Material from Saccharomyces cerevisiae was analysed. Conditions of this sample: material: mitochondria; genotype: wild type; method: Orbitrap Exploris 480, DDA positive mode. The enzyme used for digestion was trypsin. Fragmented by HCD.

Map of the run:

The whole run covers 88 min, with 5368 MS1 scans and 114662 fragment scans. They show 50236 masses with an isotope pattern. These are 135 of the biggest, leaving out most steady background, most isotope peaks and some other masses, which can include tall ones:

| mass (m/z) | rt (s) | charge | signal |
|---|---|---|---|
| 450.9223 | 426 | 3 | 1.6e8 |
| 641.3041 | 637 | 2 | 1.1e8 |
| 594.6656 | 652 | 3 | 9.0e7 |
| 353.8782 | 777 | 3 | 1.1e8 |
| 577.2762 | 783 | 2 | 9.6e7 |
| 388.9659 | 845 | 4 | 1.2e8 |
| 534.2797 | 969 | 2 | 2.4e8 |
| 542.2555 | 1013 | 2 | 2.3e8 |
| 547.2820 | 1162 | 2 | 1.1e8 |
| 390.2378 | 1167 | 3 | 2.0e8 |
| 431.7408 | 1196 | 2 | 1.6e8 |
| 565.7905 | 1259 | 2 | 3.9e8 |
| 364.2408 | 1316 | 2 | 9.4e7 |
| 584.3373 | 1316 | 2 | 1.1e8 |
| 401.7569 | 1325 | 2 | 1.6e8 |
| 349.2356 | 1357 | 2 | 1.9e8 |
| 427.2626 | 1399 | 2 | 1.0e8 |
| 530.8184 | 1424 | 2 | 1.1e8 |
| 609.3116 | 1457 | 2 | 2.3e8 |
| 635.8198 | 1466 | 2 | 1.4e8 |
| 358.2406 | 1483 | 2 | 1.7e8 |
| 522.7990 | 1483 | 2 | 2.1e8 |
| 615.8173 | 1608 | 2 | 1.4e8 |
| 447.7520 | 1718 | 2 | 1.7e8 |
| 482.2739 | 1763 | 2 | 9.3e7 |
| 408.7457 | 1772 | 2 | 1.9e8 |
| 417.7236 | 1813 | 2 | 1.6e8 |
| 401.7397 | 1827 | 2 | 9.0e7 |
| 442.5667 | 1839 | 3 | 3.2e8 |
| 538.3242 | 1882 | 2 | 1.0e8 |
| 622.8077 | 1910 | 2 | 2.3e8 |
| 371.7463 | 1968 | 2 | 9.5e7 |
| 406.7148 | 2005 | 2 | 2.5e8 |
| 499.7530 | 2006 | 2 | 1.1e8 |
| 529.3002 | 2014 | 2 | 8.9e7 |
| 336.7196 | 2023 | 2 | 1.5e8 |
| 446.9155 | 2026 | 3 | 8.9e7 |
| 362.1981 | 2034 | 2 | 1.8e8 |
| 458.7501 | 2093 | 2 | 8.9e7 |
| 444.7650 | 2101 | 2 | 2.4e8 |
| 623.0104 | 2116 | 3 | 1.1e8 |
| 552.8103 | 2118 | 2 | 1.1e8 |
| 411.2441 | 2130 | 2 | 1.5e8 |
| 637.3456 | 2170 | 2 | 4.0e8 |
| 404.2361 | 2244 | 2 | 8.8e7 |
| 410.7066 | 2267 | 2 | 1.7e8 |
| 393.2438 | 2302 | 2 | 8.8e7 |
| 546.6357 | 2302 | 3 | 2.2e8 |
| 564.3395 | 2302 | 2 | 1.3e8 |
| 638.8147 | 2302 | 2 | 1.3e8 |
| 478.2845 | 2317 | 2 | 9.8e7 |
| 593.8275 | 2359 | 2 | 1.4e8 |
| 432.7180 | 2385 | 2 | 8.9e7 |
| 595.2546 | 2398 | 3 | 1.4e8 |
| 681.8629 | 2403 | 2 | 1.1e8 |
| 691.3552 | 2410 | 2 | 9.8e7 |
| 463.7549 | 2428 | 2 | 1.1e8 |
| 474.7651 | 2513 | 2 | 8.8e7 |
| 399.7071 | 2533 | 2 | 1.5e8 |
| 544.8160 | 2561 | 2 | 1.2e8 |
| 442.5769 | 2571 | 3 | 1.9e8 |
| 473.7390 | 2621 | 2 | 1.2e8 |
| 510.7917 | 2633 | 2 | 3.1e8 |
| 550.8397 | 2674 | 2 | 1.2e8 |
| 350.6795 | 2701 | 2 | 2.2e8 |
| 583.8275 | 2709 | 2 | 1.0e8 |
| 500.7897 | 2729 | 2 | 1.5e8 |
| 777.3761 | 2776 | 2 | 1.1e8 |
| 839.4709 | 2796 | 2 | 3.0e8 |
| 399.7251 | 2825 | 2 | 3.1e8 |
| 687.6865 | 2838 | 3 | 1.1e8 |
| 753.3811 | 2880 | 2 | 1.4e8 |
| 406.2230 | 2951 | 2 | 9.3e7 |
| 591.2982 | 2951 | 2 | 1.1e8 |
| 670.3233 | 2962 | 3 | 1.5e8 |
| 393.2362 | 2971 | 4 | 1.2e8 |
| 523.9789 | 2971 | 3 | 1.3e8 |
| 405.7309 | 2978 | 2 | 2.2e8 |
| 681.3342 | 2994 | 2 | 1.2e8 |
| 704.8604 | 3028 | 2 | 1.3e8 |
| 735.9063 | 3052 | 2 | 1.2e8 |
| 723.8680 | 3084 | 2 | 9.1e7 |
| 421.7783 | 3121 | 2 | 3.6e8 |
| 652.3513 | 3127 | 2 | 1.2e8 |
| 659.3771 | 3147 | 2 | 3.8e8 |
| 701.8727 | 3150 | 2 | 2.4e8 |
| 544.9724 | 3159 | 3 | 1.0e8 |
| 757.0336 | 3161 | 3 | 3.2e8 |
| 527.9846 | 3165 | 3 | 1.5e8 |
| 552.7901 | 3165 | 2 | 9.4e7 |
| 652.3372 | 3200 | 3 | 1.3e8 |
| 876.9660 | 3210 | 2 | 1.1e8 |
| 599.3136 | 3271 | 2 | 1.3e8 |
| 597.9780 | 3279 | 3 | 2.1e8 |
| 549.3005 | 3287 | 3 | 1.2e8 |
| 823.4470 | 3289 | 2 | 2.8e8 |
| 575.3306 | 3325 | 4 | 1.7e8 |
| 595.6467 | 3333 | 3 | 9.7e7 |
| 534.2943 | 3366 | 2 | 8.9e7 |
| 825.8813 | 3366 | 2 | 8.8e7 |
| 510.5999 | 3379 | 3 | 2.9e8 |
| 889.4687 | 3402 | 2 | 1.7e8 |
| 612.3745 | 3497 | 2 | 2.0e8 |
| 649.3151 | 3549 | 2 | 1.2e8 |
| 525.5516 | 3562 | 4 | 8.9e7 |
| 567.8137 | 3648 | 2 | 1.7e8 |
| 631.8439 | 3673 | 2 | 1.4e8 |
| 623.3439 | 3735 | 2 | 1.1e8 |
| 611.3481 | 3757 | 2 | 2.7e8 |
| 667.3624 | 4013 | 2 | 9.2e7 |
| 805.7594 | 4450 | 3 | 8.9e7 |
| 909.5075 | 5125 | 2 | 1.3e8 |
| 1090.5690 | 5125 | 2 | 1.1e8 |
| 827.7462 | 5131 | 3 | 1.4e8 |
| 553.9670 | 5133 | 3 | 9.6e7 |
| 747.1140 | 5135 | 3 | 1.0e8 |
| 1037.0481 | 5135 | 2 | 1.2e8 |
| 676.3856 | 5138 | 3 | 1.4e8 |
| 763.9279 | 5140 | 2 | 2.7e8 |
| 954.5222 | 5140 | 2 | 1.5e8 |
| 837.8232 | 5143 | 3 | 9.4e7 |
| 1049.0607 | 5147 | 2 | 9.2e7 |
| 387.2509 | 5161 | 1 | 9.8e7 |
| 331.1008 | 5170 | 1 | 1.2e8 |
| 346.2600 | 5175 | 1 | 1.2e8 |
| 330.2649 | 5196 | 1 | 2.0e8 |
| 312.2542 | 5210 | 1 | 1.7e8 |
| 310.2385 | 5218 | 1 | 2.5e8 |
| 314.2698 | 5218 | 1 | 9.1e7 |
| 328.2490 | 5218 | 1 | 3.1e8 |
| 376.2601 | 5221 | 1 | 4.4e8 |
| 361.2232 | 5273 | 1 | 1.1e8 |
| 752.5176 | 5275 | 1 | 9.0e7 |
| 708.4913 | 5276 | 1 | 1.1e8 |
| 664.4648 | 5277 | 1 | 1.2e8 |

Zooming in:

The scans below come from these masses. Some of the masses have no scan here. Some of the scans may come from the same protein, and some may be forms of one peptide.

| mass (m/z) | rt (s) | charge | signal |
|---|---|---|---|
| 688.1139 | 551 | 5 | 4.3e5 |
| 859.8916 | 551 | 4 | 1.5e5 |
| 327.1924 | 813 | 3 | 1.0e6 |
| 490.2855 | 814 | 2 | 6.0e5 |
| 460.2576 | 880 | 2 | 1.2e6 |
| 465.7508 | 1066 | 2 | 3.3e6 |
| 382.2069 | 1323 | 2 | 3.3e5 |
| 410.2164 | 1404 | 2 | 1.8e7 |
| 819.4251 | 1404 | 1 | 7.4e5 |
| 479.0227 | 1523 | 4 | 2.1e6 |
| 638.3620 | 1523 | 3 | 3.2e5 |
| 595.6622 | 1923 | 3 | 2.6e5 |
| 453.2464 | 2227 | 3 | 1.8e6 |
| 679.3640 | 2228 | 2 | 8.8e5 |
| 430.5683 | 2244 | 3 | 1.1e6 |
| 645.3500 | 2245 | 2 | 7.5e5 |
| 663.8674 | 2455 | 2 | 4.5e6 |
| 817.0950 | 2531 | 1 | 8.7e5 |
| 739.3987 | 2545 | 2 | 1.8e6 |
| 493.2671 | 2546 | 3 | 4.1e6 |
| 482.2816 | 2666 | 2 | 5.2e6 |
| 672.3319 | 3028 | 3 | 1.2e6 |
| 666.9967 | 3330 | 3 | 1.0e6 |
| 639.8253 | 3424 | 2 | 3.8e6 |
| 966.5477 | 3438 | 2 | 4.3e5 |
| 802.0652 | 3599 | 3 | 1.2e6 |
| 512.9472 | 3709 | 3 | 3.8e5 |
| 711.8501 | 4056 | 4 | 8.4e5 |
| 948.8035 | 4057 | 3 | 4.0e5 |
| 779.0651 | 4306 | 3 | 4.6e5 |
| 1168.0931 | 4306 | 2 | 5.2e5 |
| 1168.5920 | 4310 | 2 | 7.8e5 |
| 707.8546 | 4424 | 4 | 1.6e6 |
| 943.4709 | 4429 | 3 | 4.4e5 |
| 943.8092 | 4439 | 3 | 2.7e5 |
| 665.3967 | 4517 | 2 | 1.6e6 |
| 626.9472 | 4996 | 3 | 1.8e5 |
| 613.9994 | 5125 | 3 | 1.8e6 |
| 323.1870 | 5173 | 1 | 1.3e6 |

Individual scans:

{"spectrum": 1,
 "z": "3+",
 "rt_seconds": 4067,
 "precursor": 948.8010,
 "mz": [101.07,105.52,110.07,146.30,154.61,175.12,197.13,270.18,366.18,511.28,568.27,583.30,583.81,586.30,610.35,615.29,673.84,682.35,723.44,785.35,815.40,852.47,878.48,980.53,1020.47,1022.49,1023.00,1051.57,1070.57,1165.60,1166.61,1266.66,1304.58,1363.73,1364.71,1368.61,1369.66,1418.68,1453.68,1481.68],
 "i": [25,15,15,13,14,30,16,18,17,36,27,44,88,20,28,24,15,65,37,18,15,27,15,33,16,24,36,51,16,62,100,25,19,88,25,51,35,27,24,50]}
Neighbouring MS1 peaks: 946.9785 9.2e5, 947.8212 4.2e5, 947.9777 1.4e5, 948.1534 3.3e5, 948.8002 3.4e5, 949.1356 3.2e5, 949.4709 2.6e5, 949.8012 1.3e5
Fragment ions:
175.12 y(1) +R
511.28 y(4) +AQH
610.35 y(5) +V
723.44 y(6) +L
852.47 y(7) +E
980.53 y(8) +Q
1051.57 y(9) +A
1266.66 y(11) +SQ
1363.73 y(12) +P
682.35 y(12)^2
586.30 b(5)
1368.61 b(11)
1481.68 b(12) +L
673.84 y(12)-NH3^2
568.27 b(5)-H2O
1453.68 a(12)
101.07 Q immonium
110.07 H immonium
Assignment: DNSLRPFM[Oxidation]FDELPSQAQELVAQHR (90%)

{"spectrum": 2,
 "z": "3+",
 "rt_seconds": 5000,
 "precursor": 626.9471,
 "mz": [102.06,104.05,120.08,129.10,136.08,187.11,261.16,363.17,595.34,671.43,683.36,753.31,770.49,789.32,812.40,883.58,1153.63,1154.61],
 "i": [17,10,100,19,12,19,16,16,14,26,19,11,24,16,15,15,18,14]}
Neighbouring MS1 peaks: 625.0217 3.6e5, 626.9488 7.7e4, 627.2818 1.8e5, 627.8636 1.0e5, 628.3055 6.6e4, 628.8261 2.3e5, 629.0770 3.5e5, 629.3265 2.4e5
Fragment ions:
261.16 y(2) +NK
683.36 y(5) +FFQ
812.40 y(6) +E
789.32 b(6)
129.10 y(1)-H2O
102.06 E immonium
104.05 M immonium
120.08 F immonium
Assignment: M[Oxidation]EFHLDMFEFFQNK (85%) / anything else (15%)

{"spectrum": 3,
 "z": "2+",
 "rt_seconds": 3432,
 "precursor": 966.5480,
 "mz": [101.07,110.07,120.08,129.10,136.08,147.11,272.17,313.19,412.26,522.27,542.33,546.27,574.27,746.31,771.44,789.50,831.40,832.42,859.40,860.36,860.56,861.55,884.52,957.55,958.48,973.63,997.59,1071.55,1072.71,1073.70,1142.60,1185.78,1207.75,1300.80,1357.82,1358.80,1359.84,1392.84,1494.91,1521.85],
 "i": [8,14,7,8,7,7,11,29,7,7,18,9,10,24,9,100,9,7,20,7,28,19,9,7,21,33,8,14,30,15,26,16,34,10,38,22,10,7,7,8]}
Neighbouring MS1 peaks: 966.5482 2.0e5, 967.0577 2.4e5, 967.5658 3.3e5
Fragment ions:
272.17 y(2) +PR
789.50 y(7)
973.63 y(9) +LA
1185.78 y(11) +IV
1300.80 y(12) +D
1357.82 y(13) +G
574.27 b(5)
746.31 b(7) +GD
859.40 b(8) +I
958.48 b(9) +V
1071.55 b(10) +L
1142.60 b(11) +A
546.27 a(5)
831.40 a(8)
110.07 H immonium
120.08 F immonium
Assignment: FSTTHGDIVLAPPPIIPR picked at isotope +1 (90%)

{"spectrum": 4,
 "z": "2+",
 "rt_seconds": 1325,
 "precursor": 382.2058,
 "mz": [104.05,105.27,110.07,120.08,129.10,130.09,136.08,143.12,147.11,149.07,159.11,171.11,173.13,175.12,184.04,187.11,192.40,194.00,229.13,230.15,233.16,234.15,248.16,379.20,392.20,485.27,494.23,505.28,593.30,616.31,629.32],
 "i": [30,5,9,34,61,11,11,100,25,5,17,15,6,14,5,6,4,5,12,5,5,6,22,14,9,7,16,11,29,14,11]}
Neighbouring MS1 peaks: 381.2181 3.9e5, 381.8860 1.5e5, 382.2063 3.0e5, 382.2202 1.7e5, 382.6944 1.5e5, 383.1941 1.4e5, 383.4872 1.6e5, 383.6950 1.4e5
Fragment ions:
147.11 y(1) +K
248.16 y(2) +T
379.20 y(3) +M
494.23 y(4) +D
593.30 y(5) +V
171.11 b(2) +GI
129.10 y(1)-H2O
130.09 y(1)-NH3
230.15 y(2)-H2O
143.12 a(2)
104.05 M immonium
Assignment: GIVDMTK (95%)

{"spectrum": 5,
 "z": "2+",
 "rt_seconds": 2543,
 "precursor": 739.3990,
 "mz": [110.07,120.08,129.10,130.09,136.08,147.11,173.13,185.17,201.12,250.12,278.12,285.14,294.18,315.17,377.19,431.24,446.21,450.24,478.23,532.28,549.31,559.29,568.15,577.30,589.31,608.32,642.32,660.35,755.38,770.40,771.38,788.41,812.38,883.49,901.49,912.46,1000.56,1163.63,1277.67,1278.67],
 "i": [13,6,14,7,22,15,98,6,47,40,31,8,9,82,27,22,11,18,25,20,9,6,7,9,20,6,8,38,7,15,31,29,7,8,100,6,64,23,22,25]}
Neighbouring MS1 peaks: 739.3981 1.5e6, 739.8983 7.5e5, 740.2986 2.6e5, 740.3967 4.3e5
Fragment ions:
147.11 y(1) +K
294.18 y(2) +F
431.24 y(3) +H
589.31 y(5) +GT
660.35 y(6) +A
788.41 y(7) +Q
901.49 y(8) +I
1000.56 y(9) +V
1163.63 y(10) +Y
1277.67 y(11) +N
201.12 b(2) +SI
315.17 b(3) +N
478.23 b(4) +Y
577.30 b(5) +V
129.10 y(1)-H2O
130.09 y(1)-NH3
770.40 y(7)-H2O
771.38 y(7)-NH3
559.29 b(5)-H2O
173.13 a(2)
450.24 a(4)
549.31 a(5)
250.12 internal NY-CO
278.12 internal NY
285.14 internal HF
377.19 internal NYV
110.07 H immonium
120.08 F immonium
136.08 Y immonium
1278.67 y(11) M+1
Assignment: SINYVIQAGTHFK (99%)

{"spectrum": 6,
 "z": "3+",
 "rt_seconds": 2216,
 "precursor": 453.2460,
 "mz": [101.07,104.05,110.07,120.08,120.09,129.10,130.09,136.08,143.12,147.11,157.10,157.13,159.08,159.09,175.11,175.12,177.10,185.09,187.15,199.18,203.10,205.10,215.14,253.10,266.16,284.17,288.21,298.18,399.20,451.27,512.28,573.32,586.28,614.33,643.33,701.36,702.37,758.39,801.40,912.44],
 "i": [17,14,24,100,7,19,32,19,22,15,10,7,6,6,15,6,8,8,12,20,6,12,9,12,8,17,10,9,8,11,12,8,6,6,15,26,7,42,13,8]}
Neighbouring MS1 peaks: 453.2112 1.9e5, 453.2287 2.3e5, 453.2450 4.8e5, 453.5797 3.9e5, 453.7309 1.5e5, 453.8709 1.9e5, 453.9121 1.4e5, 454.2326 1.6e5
Fragment ions:
147.11 y(1) +K
284.17 y(2) +H
399.20 y(3) +D
512.28 y(4) +I
643.33 y(5) +M
801.40 y(7) +SA
203.10 b(2) +TT
129.10 y(1)-H2O
130.09 y(1)-NH3
266.16 y(2)-H2O
912.44 y(8)-NH3
185.09 b(2)-H2O
298.18 b(3)-H2O
175.11 a(2)
101.07 Q immonium
104.05 M immonium
110.07 H immonium
Assignment: TTLIQSAMIDHK (99%)

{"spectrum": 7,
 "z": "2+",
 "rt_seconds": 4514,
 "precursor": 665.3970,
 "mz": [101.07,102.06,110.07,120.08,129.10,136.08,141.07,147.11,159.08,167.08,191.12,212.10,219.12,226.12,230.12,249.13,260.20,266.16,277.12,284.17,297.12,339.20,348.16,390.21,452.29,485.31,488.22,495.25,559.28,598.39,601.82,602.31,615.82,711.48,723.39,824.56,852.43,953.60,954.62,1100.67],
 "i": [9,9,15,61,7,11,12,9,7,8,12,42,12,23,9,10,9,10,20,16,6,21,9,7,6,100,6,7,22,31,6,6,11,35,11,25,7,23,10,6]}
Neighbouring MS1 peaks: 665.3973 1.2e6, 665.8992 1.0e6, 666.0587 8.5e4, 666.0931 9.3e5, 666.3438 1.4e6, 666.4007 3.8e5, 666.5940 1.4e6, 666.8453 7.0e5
Fragment ions:
147.11 y(1) +K
260.20 y(2) +I
485.31 y(4) +PQ
598.39 y(5) +L
711.48 y(6) +I
824.56 y(7) +I
953.60 y(8) +E
1100.67 y(9) +F
159.08 b(2) +GT
230.12 b(3) +A
129.10 y(1)-H2O
141.07 b(2)-H2O
212.10 b(3)-H2O
488.22 b(5)-H2O
191.12 internal AF-CO
219.12 internal AF
226.12 internal PQ
249.13 internal FE-CO
277.12 internal FE
339.20 internal LPQ
348.16 internal AFE
390.21 internal FEI
452.29 internal ILPQ
101.07 Q immonium
102.06 E immonium
120.08 F immonium
Assignment: GTAFEIILPQIK (99%)

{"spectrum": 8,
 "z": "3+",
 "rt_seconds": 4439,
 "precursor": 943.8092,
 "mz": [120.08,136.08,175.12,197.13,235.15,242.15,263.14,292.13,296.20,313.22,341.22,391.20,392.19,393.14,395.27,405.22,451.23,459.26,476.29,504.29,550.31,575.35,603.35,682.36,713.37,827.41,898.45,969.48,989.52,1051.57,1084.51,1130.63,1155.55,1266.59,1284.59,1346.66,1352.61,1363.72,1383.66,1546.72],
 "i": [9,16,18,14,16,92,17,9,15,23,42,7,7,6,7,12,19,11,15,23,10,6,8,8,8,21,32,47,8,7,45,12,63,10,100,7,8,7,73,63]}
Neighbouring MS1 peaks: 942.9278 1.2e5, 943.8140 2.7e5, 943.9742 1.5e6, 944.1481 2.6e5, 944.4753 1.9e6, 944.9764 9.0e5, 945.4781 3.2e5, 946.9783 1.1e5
Fragment ions:
175.12 y(1) +R
1051.57 y(9)
1363.72 y(12) +PSQ
682.36 y(12)^2
1352.61 b(11)
120.08 F immonium
Assignment: DNSLRPFMFDELPSQAQELVAQHR picked at isotope +1 (60%) / anything else (40%)

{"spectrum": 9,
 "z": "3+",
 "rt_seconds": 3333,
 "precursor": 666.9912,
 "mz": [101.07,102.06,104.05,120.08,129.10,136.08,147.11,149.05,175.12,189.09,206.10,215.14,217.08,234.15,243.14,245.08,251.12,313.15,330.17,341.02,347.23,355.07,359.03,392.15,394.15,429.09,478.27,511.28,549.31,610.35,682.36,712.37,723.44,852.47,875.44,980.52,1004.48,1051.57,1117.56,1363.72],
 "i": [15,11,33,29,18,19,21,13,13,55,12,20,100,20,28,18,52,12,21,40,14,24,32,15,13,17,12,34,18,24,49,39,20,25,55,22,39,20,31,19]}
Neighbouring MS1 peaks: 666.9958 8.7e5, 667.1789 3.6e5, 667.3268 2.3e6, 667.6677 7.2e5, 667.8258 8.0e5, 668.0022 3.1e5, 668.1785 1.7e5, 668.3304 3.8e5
Relative to scan 1, the neutral mass is about 845.43 Da lighter. Shared peaks include scan 1's y(1), y(4), y(5), y(7), y(9), y(12) and y(12)^2.
Fragment ions:
175.12 y(1) +R
511.28 y(4) +AQH
610.35 y(5) +V
852.47 y(7) +EL
1051.57 y(9) +AQ
1363.72 y(12) +PSQ
682.36 y(12)^2
394.15 b(3) +MFD
251.12 a(2)
313.15 internal PSQ
392.15 internal FDE
101.07 Q immonium
102.06 E immonium
104.05 M immonium
120.08 F immonium
Assignment: MFDELPSQAQELVAQHR (90%)

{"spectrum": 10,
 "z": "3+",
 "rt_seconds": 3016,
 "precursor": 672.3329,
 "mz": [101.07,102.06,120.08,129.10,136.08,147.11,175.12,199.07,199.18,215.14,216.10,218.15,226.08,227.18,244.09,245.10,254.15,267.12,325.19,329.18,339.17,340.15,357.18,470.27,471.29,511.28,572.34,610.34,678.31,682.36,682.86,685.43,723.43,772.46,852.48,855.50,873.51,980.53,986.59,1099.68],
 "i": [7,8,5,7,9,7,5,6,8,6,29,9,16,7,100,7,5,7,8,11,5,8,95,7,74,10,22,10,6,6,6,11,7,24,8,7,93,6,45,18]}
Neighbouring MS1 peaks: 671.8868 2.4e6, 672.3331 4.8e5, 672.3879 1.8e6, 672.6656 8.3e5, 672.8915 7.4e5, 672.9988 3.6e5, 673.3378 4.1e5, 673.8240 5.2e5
Compared with scan 9, this peptide measures about 16.03 Da heavier. Shared peaks include scan 9's y(1), y(4), y(5), y(7) and y(12)^2.
Fragment ions:
175.12 y(1) +R
511.28 y(4) +AQH
610.34 y(5) +V
723.43 y(6) +L
852.48 y(7) +E
980.53 y(8) +Q
682.36 y(12)^2
267.12 a(2)
101.07 Q immonium
102.06 E immonium
120.08 F immonium
682.86 y(12)^2 M+1
Assignment: M[Oxidation]FDELPSQAQELVAQHR (90%)

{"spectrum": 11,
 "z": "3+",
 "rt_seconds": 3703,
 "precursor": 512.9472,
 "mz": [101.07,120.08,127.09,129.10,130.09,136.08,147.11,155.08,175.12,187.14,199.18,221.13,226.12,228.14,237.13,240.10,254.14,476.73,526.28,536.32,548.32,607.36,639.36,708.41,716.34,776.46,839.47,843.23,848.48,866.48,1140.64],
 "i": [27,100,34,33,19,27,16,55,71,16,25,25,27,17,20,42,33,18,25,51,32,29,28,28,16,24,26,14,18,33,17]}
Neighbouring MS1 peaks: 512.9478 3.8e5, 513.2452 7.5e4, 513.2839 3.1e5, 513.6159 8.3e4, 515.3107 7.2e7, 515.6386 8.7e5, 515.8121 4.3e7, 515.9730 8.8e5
Fragment ions:
175.12 y(1) +R
536.32 y(4) +TIF
607.36 y(5) +A
708.41 y(6) +T
866.48 y(8) +GT
155.08 b(2) +GP
226.12 b(3) +A
848.48 y(8)-H2O
127.09 a(2)
228.14 internal VQ
101.07 Q immonium
120.08 F immonium
Assignment: GPAAFVQGTTATIFR (99%)

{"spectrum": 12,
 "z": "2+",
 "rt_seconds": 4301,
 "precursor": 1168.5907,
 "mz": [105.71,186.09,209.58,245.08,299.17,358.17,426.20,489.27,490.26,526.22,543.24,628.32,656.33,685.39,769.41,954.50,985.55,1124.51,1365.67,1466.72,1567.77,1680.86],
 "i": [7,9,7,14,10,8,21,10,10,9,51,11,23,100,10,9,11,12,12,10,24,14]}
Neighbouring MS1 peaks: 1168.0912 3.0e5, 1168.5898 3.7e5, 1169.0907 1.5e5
Fragment ions:
489.27 y(4)
685.39 y(6) +PV
1365.67 y(12)
1466.72 y(13) +T
1567.77 y(14) +T
1680.86 y(15) +L
245.08 b(2) +DE
358.17 b(3) +L
543.24 b(5) +NA
656.33 b(6) +L
769.41 b(7) +L
526.22 b(5)-NH3
954.50 b(9)-NH3
186.09 internal NA
299.17 internal LNA
426.20 internal PVND
Assignment: DELNALLTTSEYSN[Deamidated]VPVNDIK (65%) / anything else (35%)

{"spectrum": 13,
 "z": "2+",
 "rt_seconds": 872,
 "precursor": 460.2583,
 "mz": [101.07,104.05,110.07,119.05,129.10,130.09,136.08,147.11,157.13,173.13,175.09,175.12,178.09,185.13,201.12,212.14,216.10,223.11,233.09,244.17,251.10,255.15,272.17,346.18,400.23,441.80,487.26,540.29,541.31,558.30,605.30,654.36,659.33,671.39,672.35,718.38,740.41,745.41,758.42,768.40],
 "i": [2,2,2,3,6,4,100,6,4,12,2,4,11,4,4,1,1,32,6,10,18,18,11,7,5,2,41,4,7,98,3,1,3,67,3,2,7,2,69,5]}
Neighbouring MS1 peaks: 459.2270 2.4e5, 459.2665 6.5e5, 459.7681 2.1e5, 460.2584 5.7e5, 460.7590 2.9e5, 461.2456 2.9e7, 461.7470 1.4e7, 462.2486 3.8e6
Fragment ions:
147.11 y(1) +K
541.31 b(5)
672.35 b(6) +M
129.10 y(1)-H2O
130.09 y(1)-NH3
745.41 y(7)-H2O
104.05 M immonium
Assignment: RGIVDMTK (60%) / anything else (40%)
Further peaks fit a co-eluting peptide: YSIASQPR (2+, m/z 461.24): y(1) 175.12, b(2) 251.10, y(2) 272.17, y(3) 400.23, y(4) 487.26, y(5) 558.30, y(6) 671.39, y(7) 758.42

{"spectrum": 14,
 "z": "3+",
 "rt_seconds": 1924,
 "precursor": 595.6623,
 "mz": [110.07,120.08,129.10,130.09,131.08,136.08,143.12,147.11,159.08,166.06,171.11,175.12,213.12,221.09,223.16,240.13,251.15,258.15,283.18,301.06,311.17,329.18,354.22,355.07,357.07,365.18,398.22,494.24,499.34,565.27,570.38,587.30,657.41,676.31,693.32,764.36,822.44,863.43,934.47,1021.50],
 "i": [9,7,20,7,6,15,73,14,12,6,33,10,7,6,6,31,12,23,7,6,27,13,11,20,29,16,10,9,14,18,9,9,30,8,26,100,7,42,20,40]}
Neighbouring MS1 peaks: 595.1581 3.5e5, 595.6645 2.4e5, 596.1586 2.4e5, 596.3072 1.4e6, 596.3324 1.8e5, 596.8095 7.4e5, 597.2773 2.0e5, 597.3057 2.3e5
Fragment ions:
175.12 y(1) +R
499.34 y(4) +PVK
570.38 y(5) +A
657.41 y(6) +S
251.15 b(2) +LH
398.22 b(3) +F
223.16 a(2)
110.07 H immonium
120.08 F immonium
Assignment: LHFLASSGDSISAPVKR (90%)

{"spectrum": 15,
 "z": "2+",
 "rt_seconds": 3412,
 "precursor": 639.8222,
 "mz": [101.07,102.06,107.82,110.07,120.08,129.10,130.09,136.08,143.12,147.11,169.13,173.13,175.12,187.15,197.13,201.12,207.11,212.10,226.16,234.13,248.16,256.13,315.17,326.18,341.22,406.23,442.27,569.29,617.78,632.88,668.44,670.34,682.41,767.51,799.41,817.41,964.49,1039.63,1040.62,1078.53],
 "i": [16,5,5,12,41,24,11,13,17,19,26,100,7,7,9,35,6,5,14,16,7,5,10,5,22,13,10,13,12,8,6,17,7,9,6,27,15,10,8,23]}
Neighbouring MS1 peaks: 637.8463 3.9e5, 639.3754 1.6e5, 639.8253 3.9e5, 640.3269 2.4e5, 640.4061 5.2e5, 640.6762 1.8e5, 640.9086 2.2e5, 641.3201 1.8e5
Fragment ions:
147.11 y(1) +K
248.16 y(2) +T
406.23 y(4) +GT
569.29 y(5) +Y
670.34 y(6) +T
817.41 y(7) +F
964.49 y(8) +F
1078.53 y(9) +N
201.12 b(2) +SI
315.17 b(3) +N
129.10 y(1)-H2O
130.09 y(1)-NH3
799.41 y(7)-H2O
173.13 a(2)
120.08 F immonium
136.08 Y immonium
Assignment: SINFFTYGTTK (99%)
Further peaks fit a co-eluting peptide: AVQTLVLLTPPK (2+, m/z 640.41): y(3) 341.22, y(4) 442.27, y(6) 668.44, y(7) 767.51

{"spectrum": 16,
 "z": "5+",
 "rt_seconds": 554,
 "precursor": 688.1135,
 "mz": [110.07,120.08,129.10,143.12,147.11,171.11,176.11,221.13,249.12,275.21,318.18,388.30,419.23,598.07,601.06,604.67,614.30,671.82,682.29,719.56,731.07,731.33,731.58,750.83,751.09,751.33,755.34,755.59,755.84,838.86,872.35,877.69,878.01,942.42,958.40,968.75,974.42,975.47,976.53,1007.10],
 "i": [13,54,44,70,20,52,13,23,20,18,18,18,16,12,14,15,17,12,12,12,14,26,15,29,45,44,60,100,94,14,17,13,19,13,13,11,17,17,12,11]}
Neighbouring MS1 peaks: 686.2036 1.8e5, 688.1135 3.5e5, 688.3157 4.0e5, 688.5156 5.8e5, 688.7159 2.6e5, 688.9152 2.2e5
Fragment ions:
147.11 y(1) +K
275.21 y(2) +K
388.30 y(3) +I
614.30 y(10)^2
671.82 y(11)^2 +D
974.42 y(26)^3
171.11 b(2) +AV
318.18 b(3) +F
419.23 b(4) +T
129.10 y(1)-H2O
143.12 a(2)
110.07 H immonium
120.08 F immonium
Assignment: AVFTPPSGNSNSTDHTHTQDDHDKDDNDIKK (90%)

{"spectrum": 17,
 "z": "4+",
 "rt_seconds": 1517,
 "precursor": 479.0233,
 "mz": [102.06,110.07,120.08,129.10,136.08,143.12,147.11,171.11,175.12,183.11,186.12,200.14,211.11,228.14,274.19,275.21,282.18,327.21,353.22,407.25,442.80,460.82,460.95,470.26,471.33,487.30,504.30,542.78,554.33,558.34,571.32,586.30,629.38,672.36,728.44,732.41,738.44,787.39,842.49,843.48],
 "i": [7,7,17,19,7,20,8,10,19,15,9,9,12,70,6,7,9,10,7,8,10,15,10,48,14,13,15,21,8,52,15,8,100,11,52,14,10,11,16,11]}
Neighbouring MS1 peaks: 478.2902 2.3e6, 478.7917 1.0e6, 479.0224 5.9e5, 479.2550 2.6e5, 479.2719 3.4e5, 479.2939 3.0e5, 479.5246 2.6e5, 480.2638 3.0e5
Fragment ions:
147.11 y(1) +K
275.21 y(2) +K
471.33 y(4) +PV
407.25 b(3) +RLH
554.33 b(4) +F
738.44 b(6) +LA
542.78 b(10)^2
586.30 b(11)^2 +S
129.10 y(1)-H2O
110.07 H immonium
120.08 F immonium
Assignment: RLHFLASSGDSISAPVKK (90%)

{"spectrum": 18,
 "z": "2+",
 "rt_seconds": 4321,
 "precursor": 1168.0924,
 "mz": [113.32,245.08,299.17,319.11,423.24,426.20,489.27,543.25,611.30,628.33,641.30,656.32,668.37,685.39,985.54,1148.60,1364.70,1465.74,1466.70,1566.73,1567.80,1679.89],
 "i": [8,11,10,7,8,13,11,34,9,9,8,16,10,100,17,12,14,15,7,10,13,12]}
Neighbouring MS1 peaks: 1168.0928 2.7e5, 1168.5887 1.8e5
Fragment ions:
489.27 y(4)
685.39 y(6) +PV
985.54 y(9) +SNV
1148.60 y(10) +Y
1364.70 y(12) +SE
1465.74 y(13) +T
1679.89 y(15) +LT
245.08 b(2) +DE
543.25 b(5) +LNA
656.32 b(6) +L
668.37 y(6)-NH3
628.33 a(6)
299.17 internal LNA
Assignment: DELNALLTTSEYSNVPVNDIK (90%)

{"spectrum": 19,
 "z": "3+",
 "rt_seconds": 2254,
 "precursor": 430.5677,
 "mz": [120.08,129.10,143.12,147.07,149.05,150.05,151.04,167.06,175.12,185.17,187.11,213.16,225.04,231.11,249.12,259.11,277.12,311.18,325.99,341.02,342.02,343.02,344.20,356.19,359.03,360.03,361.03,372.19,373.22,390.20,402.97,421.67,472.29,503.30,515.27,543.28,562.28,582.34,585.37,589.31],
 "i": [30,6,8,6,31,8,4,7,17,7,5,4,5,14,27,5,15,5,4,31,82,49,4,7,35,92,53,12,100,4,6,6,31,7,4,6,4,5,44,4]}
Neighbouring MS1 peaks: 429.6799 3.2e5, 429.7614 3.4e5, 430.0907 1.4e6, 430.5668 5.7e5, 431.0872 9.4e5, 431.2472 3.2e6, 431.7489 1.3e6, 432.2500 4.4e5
Fragment ions:
175.12 y(1) +R
503.30 y(4) +TLN
543.28 b(5)
582.34 y(5)-H2O
515.27 y(9)-NH3^2
120.08 F immonium
Assignment: KDIADFPTLNR (90%)
Further peaks fit a co-eluting peptide: EFLVPTR (2+, m/z 431.25): b(2) 277.12, y(3) 373.22, b(3) 390.20, y(4) 472.29, y(5) 585.37

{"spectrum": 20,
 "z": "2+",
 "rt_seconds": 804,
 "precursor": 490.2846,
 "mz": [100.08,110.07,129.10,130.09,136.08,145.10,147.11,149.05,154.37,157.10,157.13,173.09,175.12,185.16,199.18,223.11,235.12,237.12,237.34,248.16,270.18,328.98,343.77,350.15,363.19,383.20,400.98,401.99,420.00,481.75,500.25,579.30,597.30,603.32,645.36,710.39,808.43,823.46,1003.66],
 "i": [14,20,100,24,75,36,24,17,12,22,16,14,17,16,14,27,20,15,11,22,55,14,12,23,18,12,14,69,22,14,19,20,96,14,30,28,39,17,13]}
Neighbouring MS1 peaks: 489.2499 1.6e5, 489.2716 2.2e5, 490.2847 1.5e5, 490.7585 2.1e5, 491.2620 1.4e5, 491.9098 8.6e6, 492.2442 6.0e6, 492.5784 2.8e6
Fragment ions:
147.11 y(1) +K
248.16 y(2) +T
363.19 y(3) +D
500.25 y(4) +H
597.30 y(5) +P
710.39 y(6) +L
823.46 y(7) +I
157.10 b(2) +GV
270.18 b(3) +I
130.09 y(1)-NH3
579.30 y(5)-H2O
129.10 a(2)
235.12 internal PH
350.15 internal PHD
110.07 H immonium
Assignment: GVILPHDTK (99%)

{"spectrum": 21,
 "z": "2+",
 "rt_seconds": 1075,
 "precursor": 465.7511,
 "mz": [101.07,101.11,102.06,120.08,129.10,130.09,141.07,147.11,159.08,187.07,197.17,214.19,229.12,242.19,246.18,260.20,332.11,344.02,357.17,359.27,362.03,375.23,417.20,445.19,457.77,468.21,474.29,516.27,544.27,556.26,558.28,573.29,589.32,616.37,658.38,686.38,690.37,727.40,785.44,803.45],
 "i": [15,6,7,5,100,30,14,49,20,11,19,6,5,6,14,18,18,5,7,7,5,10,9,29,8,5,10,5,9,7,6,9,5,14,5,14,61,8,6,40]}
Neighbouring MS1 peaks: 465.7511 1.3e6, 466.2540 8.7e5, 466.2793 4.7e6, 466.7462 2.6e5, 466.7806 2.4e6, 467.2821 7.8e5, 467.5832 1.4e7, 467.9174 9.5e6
Fragment ions:
147.11 y(1) +K
260.20 y(2) +I
375.23 y(3) +D
616.37 y(6) +GAI
187.07 b(2) +GE
129.10 y(1)-H2O
130.09 y(1)-NH3
727.40 y(7)-NH3
159.08 a(2)
101.07 Q immonium
101.11 K immonium
102.06 E immonium
Assignment: GEQGAIDIK (99%)
Further peaks fit a co-eluting peptide: KITDDLVK (2+, m/z 466.28): b(2) 242.19, y(2) 246.18, y(3) 359.27, y(4) 474.29, b(5) 573.29, y(5) 589.32, b(6) 686.38, y(6) 690.37, b(7) 785.44, y(7) 803.45

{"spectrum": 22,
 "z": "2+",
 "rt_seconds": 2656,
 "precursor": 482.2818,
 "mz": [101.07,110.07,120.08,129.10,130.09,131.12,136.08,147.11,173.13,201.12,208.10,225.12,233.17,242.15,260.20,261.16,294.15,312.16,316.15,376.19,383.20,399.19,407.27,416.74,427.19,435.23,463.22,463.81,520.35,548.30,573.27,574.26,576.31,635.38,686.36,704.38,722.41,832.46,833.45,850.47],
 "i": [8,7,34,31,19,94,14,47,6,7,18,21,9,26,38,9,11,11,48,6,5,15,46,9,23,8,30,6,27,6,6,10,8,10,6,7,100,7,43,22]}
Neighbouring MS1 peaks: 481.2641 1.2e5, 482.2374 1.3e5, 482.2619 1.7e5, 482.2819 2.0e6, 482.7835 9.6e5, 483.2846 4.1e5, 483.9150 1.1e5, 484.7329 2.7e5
Fragment ions:
147.11 y(1) +K
260.20 y(2) +L
407.27 y(3) +F
520.35 y(4) +I
635.38 y(5) +D
722.41 y(6) +S
850.47 y(7) +Q
242.15 b(2) +LQ
129.10 y(1)-H2O
130.09 y(1)-NH3
832.46 y(7)-H2O
833.45 y(7)-NH3
416.74 y(7)-H2O^2
225.12 b(2)-NH3
312.16 b(3)-NH3
427.19 b(4)-NH3
686.36 b(6)-H2O
233.17 internal IF-CO
261.16 internal IF
316.15 internal SDI
463.22 internal SDIF
101.07 Q immonium
120.08 F immonium
Assignment: LQSDIFLK (99%)

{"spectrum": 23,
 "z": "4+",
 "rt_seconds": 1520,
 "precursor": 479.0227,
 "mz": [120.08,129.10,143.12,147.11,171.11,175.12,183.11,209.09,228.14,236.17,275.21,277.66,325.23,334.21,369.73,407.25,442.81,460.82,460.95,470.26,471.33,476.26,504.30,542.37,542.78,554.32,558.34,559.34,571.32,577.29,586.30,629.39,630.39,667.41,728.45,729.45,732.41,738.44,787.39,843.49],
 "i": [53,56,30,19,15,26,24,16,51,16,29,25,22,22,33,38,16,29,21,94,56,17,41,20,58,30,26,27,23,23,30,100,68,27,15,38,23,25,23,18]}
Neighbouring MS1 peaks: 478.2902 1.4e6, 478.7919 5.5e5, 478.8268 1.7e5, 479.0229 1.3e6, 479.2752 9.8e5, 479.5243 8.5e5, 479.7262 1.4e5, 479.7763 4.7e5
The same precursor as scan 17 and at about the same time. Shared peaks include that scan's b(3), b(4), b(6), b(10)^2, b(11)^2, y(1), y(2) and y(4).
Fragment ions:
147.11 y(1) +K
275.21 y(2) +K
471.33 y(4) +PV
236.17 y(4)^2
542.37 y(5) +A
629.39 y(6) +S
407.25 b(3) +RLH
554.32 b(4) +F
277.66 b(4)^2
667.41 b(5) +L
334.21 b(5)^2
738.44 b(6) +A
369.73 b(6)^2
542.78 b(10)^2
586.30 b(11)^2 +S
129.10 y(1)-H2O
476.26 b(9)-H2O^2
577.29 b(11)-H2O^2
325.23 internal PVK
120.08 F immonium
Assignment: RLHFLASSGDSISAPVKK (99%)

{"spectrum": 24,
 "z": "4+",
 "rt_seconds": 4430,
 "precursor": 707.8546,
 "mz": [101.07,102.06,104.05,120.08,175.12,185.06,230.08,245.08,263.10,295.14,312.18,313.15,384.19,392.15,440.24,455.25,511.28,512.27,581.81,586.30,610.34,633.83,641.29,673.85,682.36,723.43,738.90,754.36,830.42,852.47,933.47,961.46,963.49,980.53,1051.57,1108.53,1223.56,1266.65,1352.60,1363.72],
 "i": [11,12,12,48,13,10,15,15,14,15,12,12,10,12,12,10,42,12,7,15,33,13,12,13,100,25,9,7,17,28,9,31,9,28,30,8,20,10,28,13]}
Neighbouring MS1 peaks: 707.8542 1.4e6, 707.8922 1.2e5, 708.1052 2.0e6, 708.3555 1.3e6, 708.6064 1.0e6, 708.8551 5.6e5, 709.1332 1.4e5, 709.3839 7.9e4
Against scan 1, the neutral mass is about 15.99 Da lighter. Recurring here: scan 1's y(5), y(6), y(7), y(8), y(9), y(11), y(12) and y(12)^2. Moved by the same mass: scan 1's b(11) to 1352.60.
Fragment ions:
175.12 y(1) +R
312.18 y(2) +H
440.24 y(3) +Q
511.28 y(4) +A
610.34 y(5) +V
723.43 y(6) +L
852.47 y(7) +E
980.53 y(8) +Q
1051.57 y(9) +A
1266.65 y(11) +SQ
633.83 y(11)^2
1363.72 y(12) +P
682.36 y(12)^2
455.25 y(12)^3
738.90 y(13)^2 +L
230.08 b(2) +DN
586.30 b(5) +SLR
830.42 b(7) +PF
961.46 b(8) +M
1108.53 b(9) +F
1223.56 b(10) +D
1352.60 b(11) +E
581.81 y(10)-NH3^2
673.85 y(12)-NH3^2
933.47 a(8)
245.08 internal DE
263.10 internal FD
295.14 internal PSQ-H2O
313.15 internal PSQ
384.19 internal PSQA
392.15 internal FDE
641.29 internal PSQAQE
101.07 Q immonium
102.06 E immonium
104.05 M immonium
120.08 F immonium
Assignment: DNSLRPFMFDELPSQAQELVAQHR (99%)

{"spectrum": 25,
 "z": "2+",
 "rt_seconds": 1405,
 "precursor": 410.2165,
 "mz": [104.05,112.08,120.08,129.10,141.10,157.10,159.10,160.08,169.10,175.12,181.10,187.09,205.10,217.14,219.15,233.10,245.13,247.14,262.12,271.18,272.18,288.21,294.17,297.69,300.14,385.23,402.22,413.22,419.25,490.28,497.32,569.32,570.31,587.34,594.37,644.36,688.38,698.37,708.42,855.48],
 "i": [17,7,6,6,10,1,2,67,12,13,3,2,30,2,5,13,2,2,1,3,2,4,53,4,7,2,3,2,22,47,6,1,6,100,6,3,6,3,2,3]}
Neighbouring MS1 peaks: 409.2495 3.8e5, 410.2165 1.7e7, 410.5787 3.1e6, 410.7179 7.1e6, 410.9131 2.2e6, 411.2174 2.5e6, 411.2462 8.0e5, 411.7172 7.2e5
Fragment ions:
175.12 y(1) +R
288.21 y(2) +I
419.25 y(3) +M
490.28 y(4) +A
587.34 y(5) +P
294.17 y(5)^2
688.38 y(6) +T
233.10 b(2) +MT
271.18 y(2)-NH3
402.22 y(3)-NH3
570.31 y(5)-NH3
205.10 a(2)
141.10 internal PA-CO
169.10 internal PA
217.14 internal MI-CO
245.13 internal MI
300.14 internal PAM
413.22 internal PAMI
104.05 M immonium
Assignment: MTPAMIR (99%)

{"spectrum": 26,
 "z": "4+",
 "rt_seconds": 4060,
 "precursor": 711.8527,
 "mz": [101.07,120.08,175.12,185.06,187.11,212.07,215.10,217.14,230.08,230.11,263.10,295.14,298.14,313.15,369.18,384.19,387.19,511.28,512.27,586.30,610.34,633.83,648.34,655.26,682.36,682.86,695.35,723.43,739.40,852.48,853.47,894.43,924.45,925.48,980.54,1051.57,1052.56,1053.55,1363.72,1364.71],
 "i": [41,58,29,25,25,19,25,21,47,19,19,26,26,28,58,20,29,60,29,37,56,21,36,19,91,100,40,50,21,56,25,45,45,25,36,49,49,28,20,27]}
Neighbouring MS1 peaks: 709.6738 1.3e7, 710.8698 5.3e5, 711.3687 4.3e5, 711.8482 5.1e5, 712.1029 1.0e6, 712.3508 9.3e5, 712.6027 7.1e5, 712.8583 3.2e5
The same neutral mass as scan 1, in a different charge state and at about the same time. Recurring here: that scan's y(4), y(5), y(6), y(7), y(8), y(9), y(12) and y(12)^2.
Fragment ions:
175.12 y(1) +R
511.28 y(4) +AQH
610.34 y(5) +V
723.43 y(6) +L
852.48 y(7) +E
980.54 y(8) +Q
1051.57 y(9) +A
633.83 y(11)^2 +SQ
1363.72 y(12) +P
682.36 y(12)^2
230.08 b(2) +DN
586.30 b(5) +SLR
925.48 y(16)-H2O^2
212.07 b(2)-H2O
263.10 internal FD
295.14 internal PSQ-H2O
313.15 internal PSQ
384.19 internal PSQA
101.07 Q immonium
120.08 F immonium
682.86 y(12)^2 M+1
Assignment: DNSLRPFM[Oxidation]FDELPSQAQELVAQHR (90%)

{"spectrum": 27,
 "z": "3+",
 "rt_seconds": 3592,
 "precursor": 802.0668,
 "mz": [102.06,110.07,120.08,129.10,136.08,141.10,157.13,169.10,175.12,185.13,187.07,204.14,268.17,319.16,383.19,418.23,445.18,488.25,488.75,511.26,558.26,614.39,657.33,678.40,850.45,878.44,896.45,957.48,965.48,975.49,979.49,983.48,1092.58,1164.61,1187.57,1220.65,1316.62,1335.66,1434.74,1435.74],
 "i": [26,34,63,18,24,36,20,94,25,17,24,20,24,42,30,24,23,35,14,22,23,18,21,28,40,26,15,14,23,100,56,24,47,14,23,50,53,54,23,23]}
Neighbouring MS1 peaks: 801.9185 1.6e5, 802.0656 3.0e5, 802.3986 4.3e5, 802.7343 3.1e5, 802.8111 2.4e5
Fragment ions:
204.14 y(2) +GK
319.16 y(3) +N[Deamidated]
418.23 y(4) +V
878.44 y(8)
975.49 y(9) +P
488.25 y(9)^2
185.13 b(2) +IA
896.45 b(9)
983.48 b(10) +S
1187.57 b(12) +FG
1316.62 b(13) +E
129.10 y(1)-H2O
957.48 y(9)-H2O
268.17 b(3)-H2O
965.48 b(10)-H2O
157.13 a(2)
187.07 internal GE
445.18 internal PSEM
558.26 internal PSEMI
657.33 internal PSEMIV
102.06 E immonium
110.07 H immonium
120.08 F immonium
Assignment: IATGTHSDLSFGELPSEMIVN[Deamidated]GK (90%)

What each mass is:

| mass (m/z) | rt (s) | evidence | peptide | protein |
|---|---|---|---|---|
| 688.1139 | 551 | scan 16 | AVFTPPSGNSNSTDHTHTQDDHDKDDNDIKK | MGR1 |
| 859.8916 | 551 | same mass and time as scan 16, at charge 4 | AVFTPPSGNSNSTDHTHTQDDHDKDDNDIKK | MGR1 |
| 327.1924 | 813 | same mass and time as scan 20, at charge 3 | GVILPHDTK | MGR1 |
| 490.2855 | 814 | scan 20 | GVILPHDTK | MGR1 |
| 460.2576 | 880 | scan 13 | RGIVDMTK (uncertain) | PET191, if the peptide is right |
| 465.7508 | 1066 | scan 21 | GEQGAIDIK | RSM24 |
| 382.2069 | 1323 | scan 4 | GIVDMTK | PET191 |
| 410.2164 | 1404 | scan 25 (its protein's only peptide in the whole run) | MTPAMIR | COA3 (rests on one peptide) |
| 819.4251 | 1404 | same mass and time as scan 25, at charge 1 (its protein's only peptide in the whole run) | MTPAMIR | COA3 (rests on one peptide) |
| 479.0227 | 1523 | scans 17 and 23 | RLHFLASSGDSISAPVKK | MGR1 |
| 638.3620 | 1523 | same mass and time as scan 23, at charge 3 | RLHFLASSGDSISAPVKK | MGR1 |
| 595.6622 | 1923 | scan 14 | LHFLASSGDSISAPVKR | a variant or close relative of MGR1 |
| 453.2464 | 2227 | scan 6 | TTLIQSAMIDHK | YFR045W (or a close relative) |
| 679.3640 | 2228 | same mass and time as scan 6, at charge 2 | TTLIQSAMIDHK | YFR045W (or a close relative) |
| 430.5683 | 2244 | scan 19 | KDIADFPTLNR | MGR1 |
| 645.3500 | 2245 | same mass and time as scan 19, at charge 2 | KDIADFPTLNR | MGR1 |
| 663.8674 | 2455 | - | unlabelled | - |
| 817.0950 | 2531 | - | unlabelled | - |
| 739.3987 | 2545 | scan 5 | SINYVIQAGTHFK | RIM2 |
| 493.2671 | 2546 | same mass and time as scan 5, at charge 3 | SINYVIQAGTHFK | RIM2 |
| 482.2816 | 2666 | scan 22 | LQSDIFLK | RIM2 |
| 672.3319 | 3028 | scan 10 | M[Oxidation]FDELPSQAQELVAQHR | RSM24 |
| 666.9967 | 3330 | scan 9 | MFDELPSQAQELVAQHR | RSM24 |
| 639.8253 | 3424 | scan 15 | SINFFTYGTTK | RIM2 |
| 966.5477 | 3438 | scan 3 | FSTTHGDIVLAPPPIIPR picked at isotope +1 | MGR1 |
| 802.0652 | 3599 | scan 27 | IATGTHSDLSFGELPSEMIVN[Deamidated]GK | MGR1 |
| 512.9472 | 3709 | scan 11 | GPAAFVQGTTATIFR | YFR045W (or a close relative) |
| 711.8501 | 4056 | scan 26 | DNSLRPFM[Oxidation]FDELPSQAQELVAQHR | RSM24 |
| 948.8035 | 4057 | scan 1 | DNSLRPFM[Oxidation]FDELPSQAQELVAQHR | RSM24 |
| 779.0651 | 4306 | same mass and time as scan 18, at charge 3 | DELNALLTTSEYSNVPVNDIK | RSM24 |
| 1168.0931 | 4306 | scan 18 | DELNALLTTSEYSNVPVNDIK | RSM24 |
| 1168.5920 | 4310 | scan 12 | DELNALLTTSEYSN[Deamidated]VPVNDIK (uncertain) | RSM24, if the peptide is right |
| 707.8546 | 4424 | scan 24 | DNSLRPFMFDELPSQAQELVAQHR | RSM24 |
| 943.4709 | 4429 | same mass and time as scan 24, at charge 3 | DNSLRPFMFDELPSQAQELVAQHR | RSM24 |
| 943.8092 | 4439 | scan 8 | DNSLRPFMFDELPSQAQELVAQHR picked at isotope +1 (uncertain) | RSM24, if the peptide is right |
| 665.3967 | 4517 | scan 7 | GTAFEIILPQIK | YFR045W (or a close relative) |
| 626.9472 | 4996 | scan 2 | M[Oxidation]EFHLDMFEFFQNK | MGR1 |
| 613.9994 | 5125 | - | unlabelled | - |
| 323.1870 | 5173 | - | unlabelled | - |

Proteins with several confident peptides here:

- Scans 1, 9, 10, 18, 21, 24 and 26: 4 peptides of Small ribosomal subunit protein mS35 (RSM24, Q03976). These scans cover residues 85-105, 111-119 and 126-149 of its 319 residues. Scans 8 and 12 may belong here too.
- Scans 2, 3, 14, 16, 17, 19, 20, 23 and 27: 8 peptides of Mitochondrial inner membrane i-AAA protease supercomplex subunit MGR1 (MGR1, P25573) or of its close relatives.
- Scans 5, 15 and 22: 3 peptides of Mitochondrial pyrimidine nucleotide transporter RIM2 (RIM2, P38127). These scans cover residues 80-87, 105-117 and 151-161 of its 377 residues.
- Scans 6, 7 and 11: 3 peptides of Uncharacterized mitochondrial carrier YFR045W (YFR045W, P43617). These scans cover residues 42-53, 125-136 and 179-193 of its 309 residues. Each could also come from a close relative.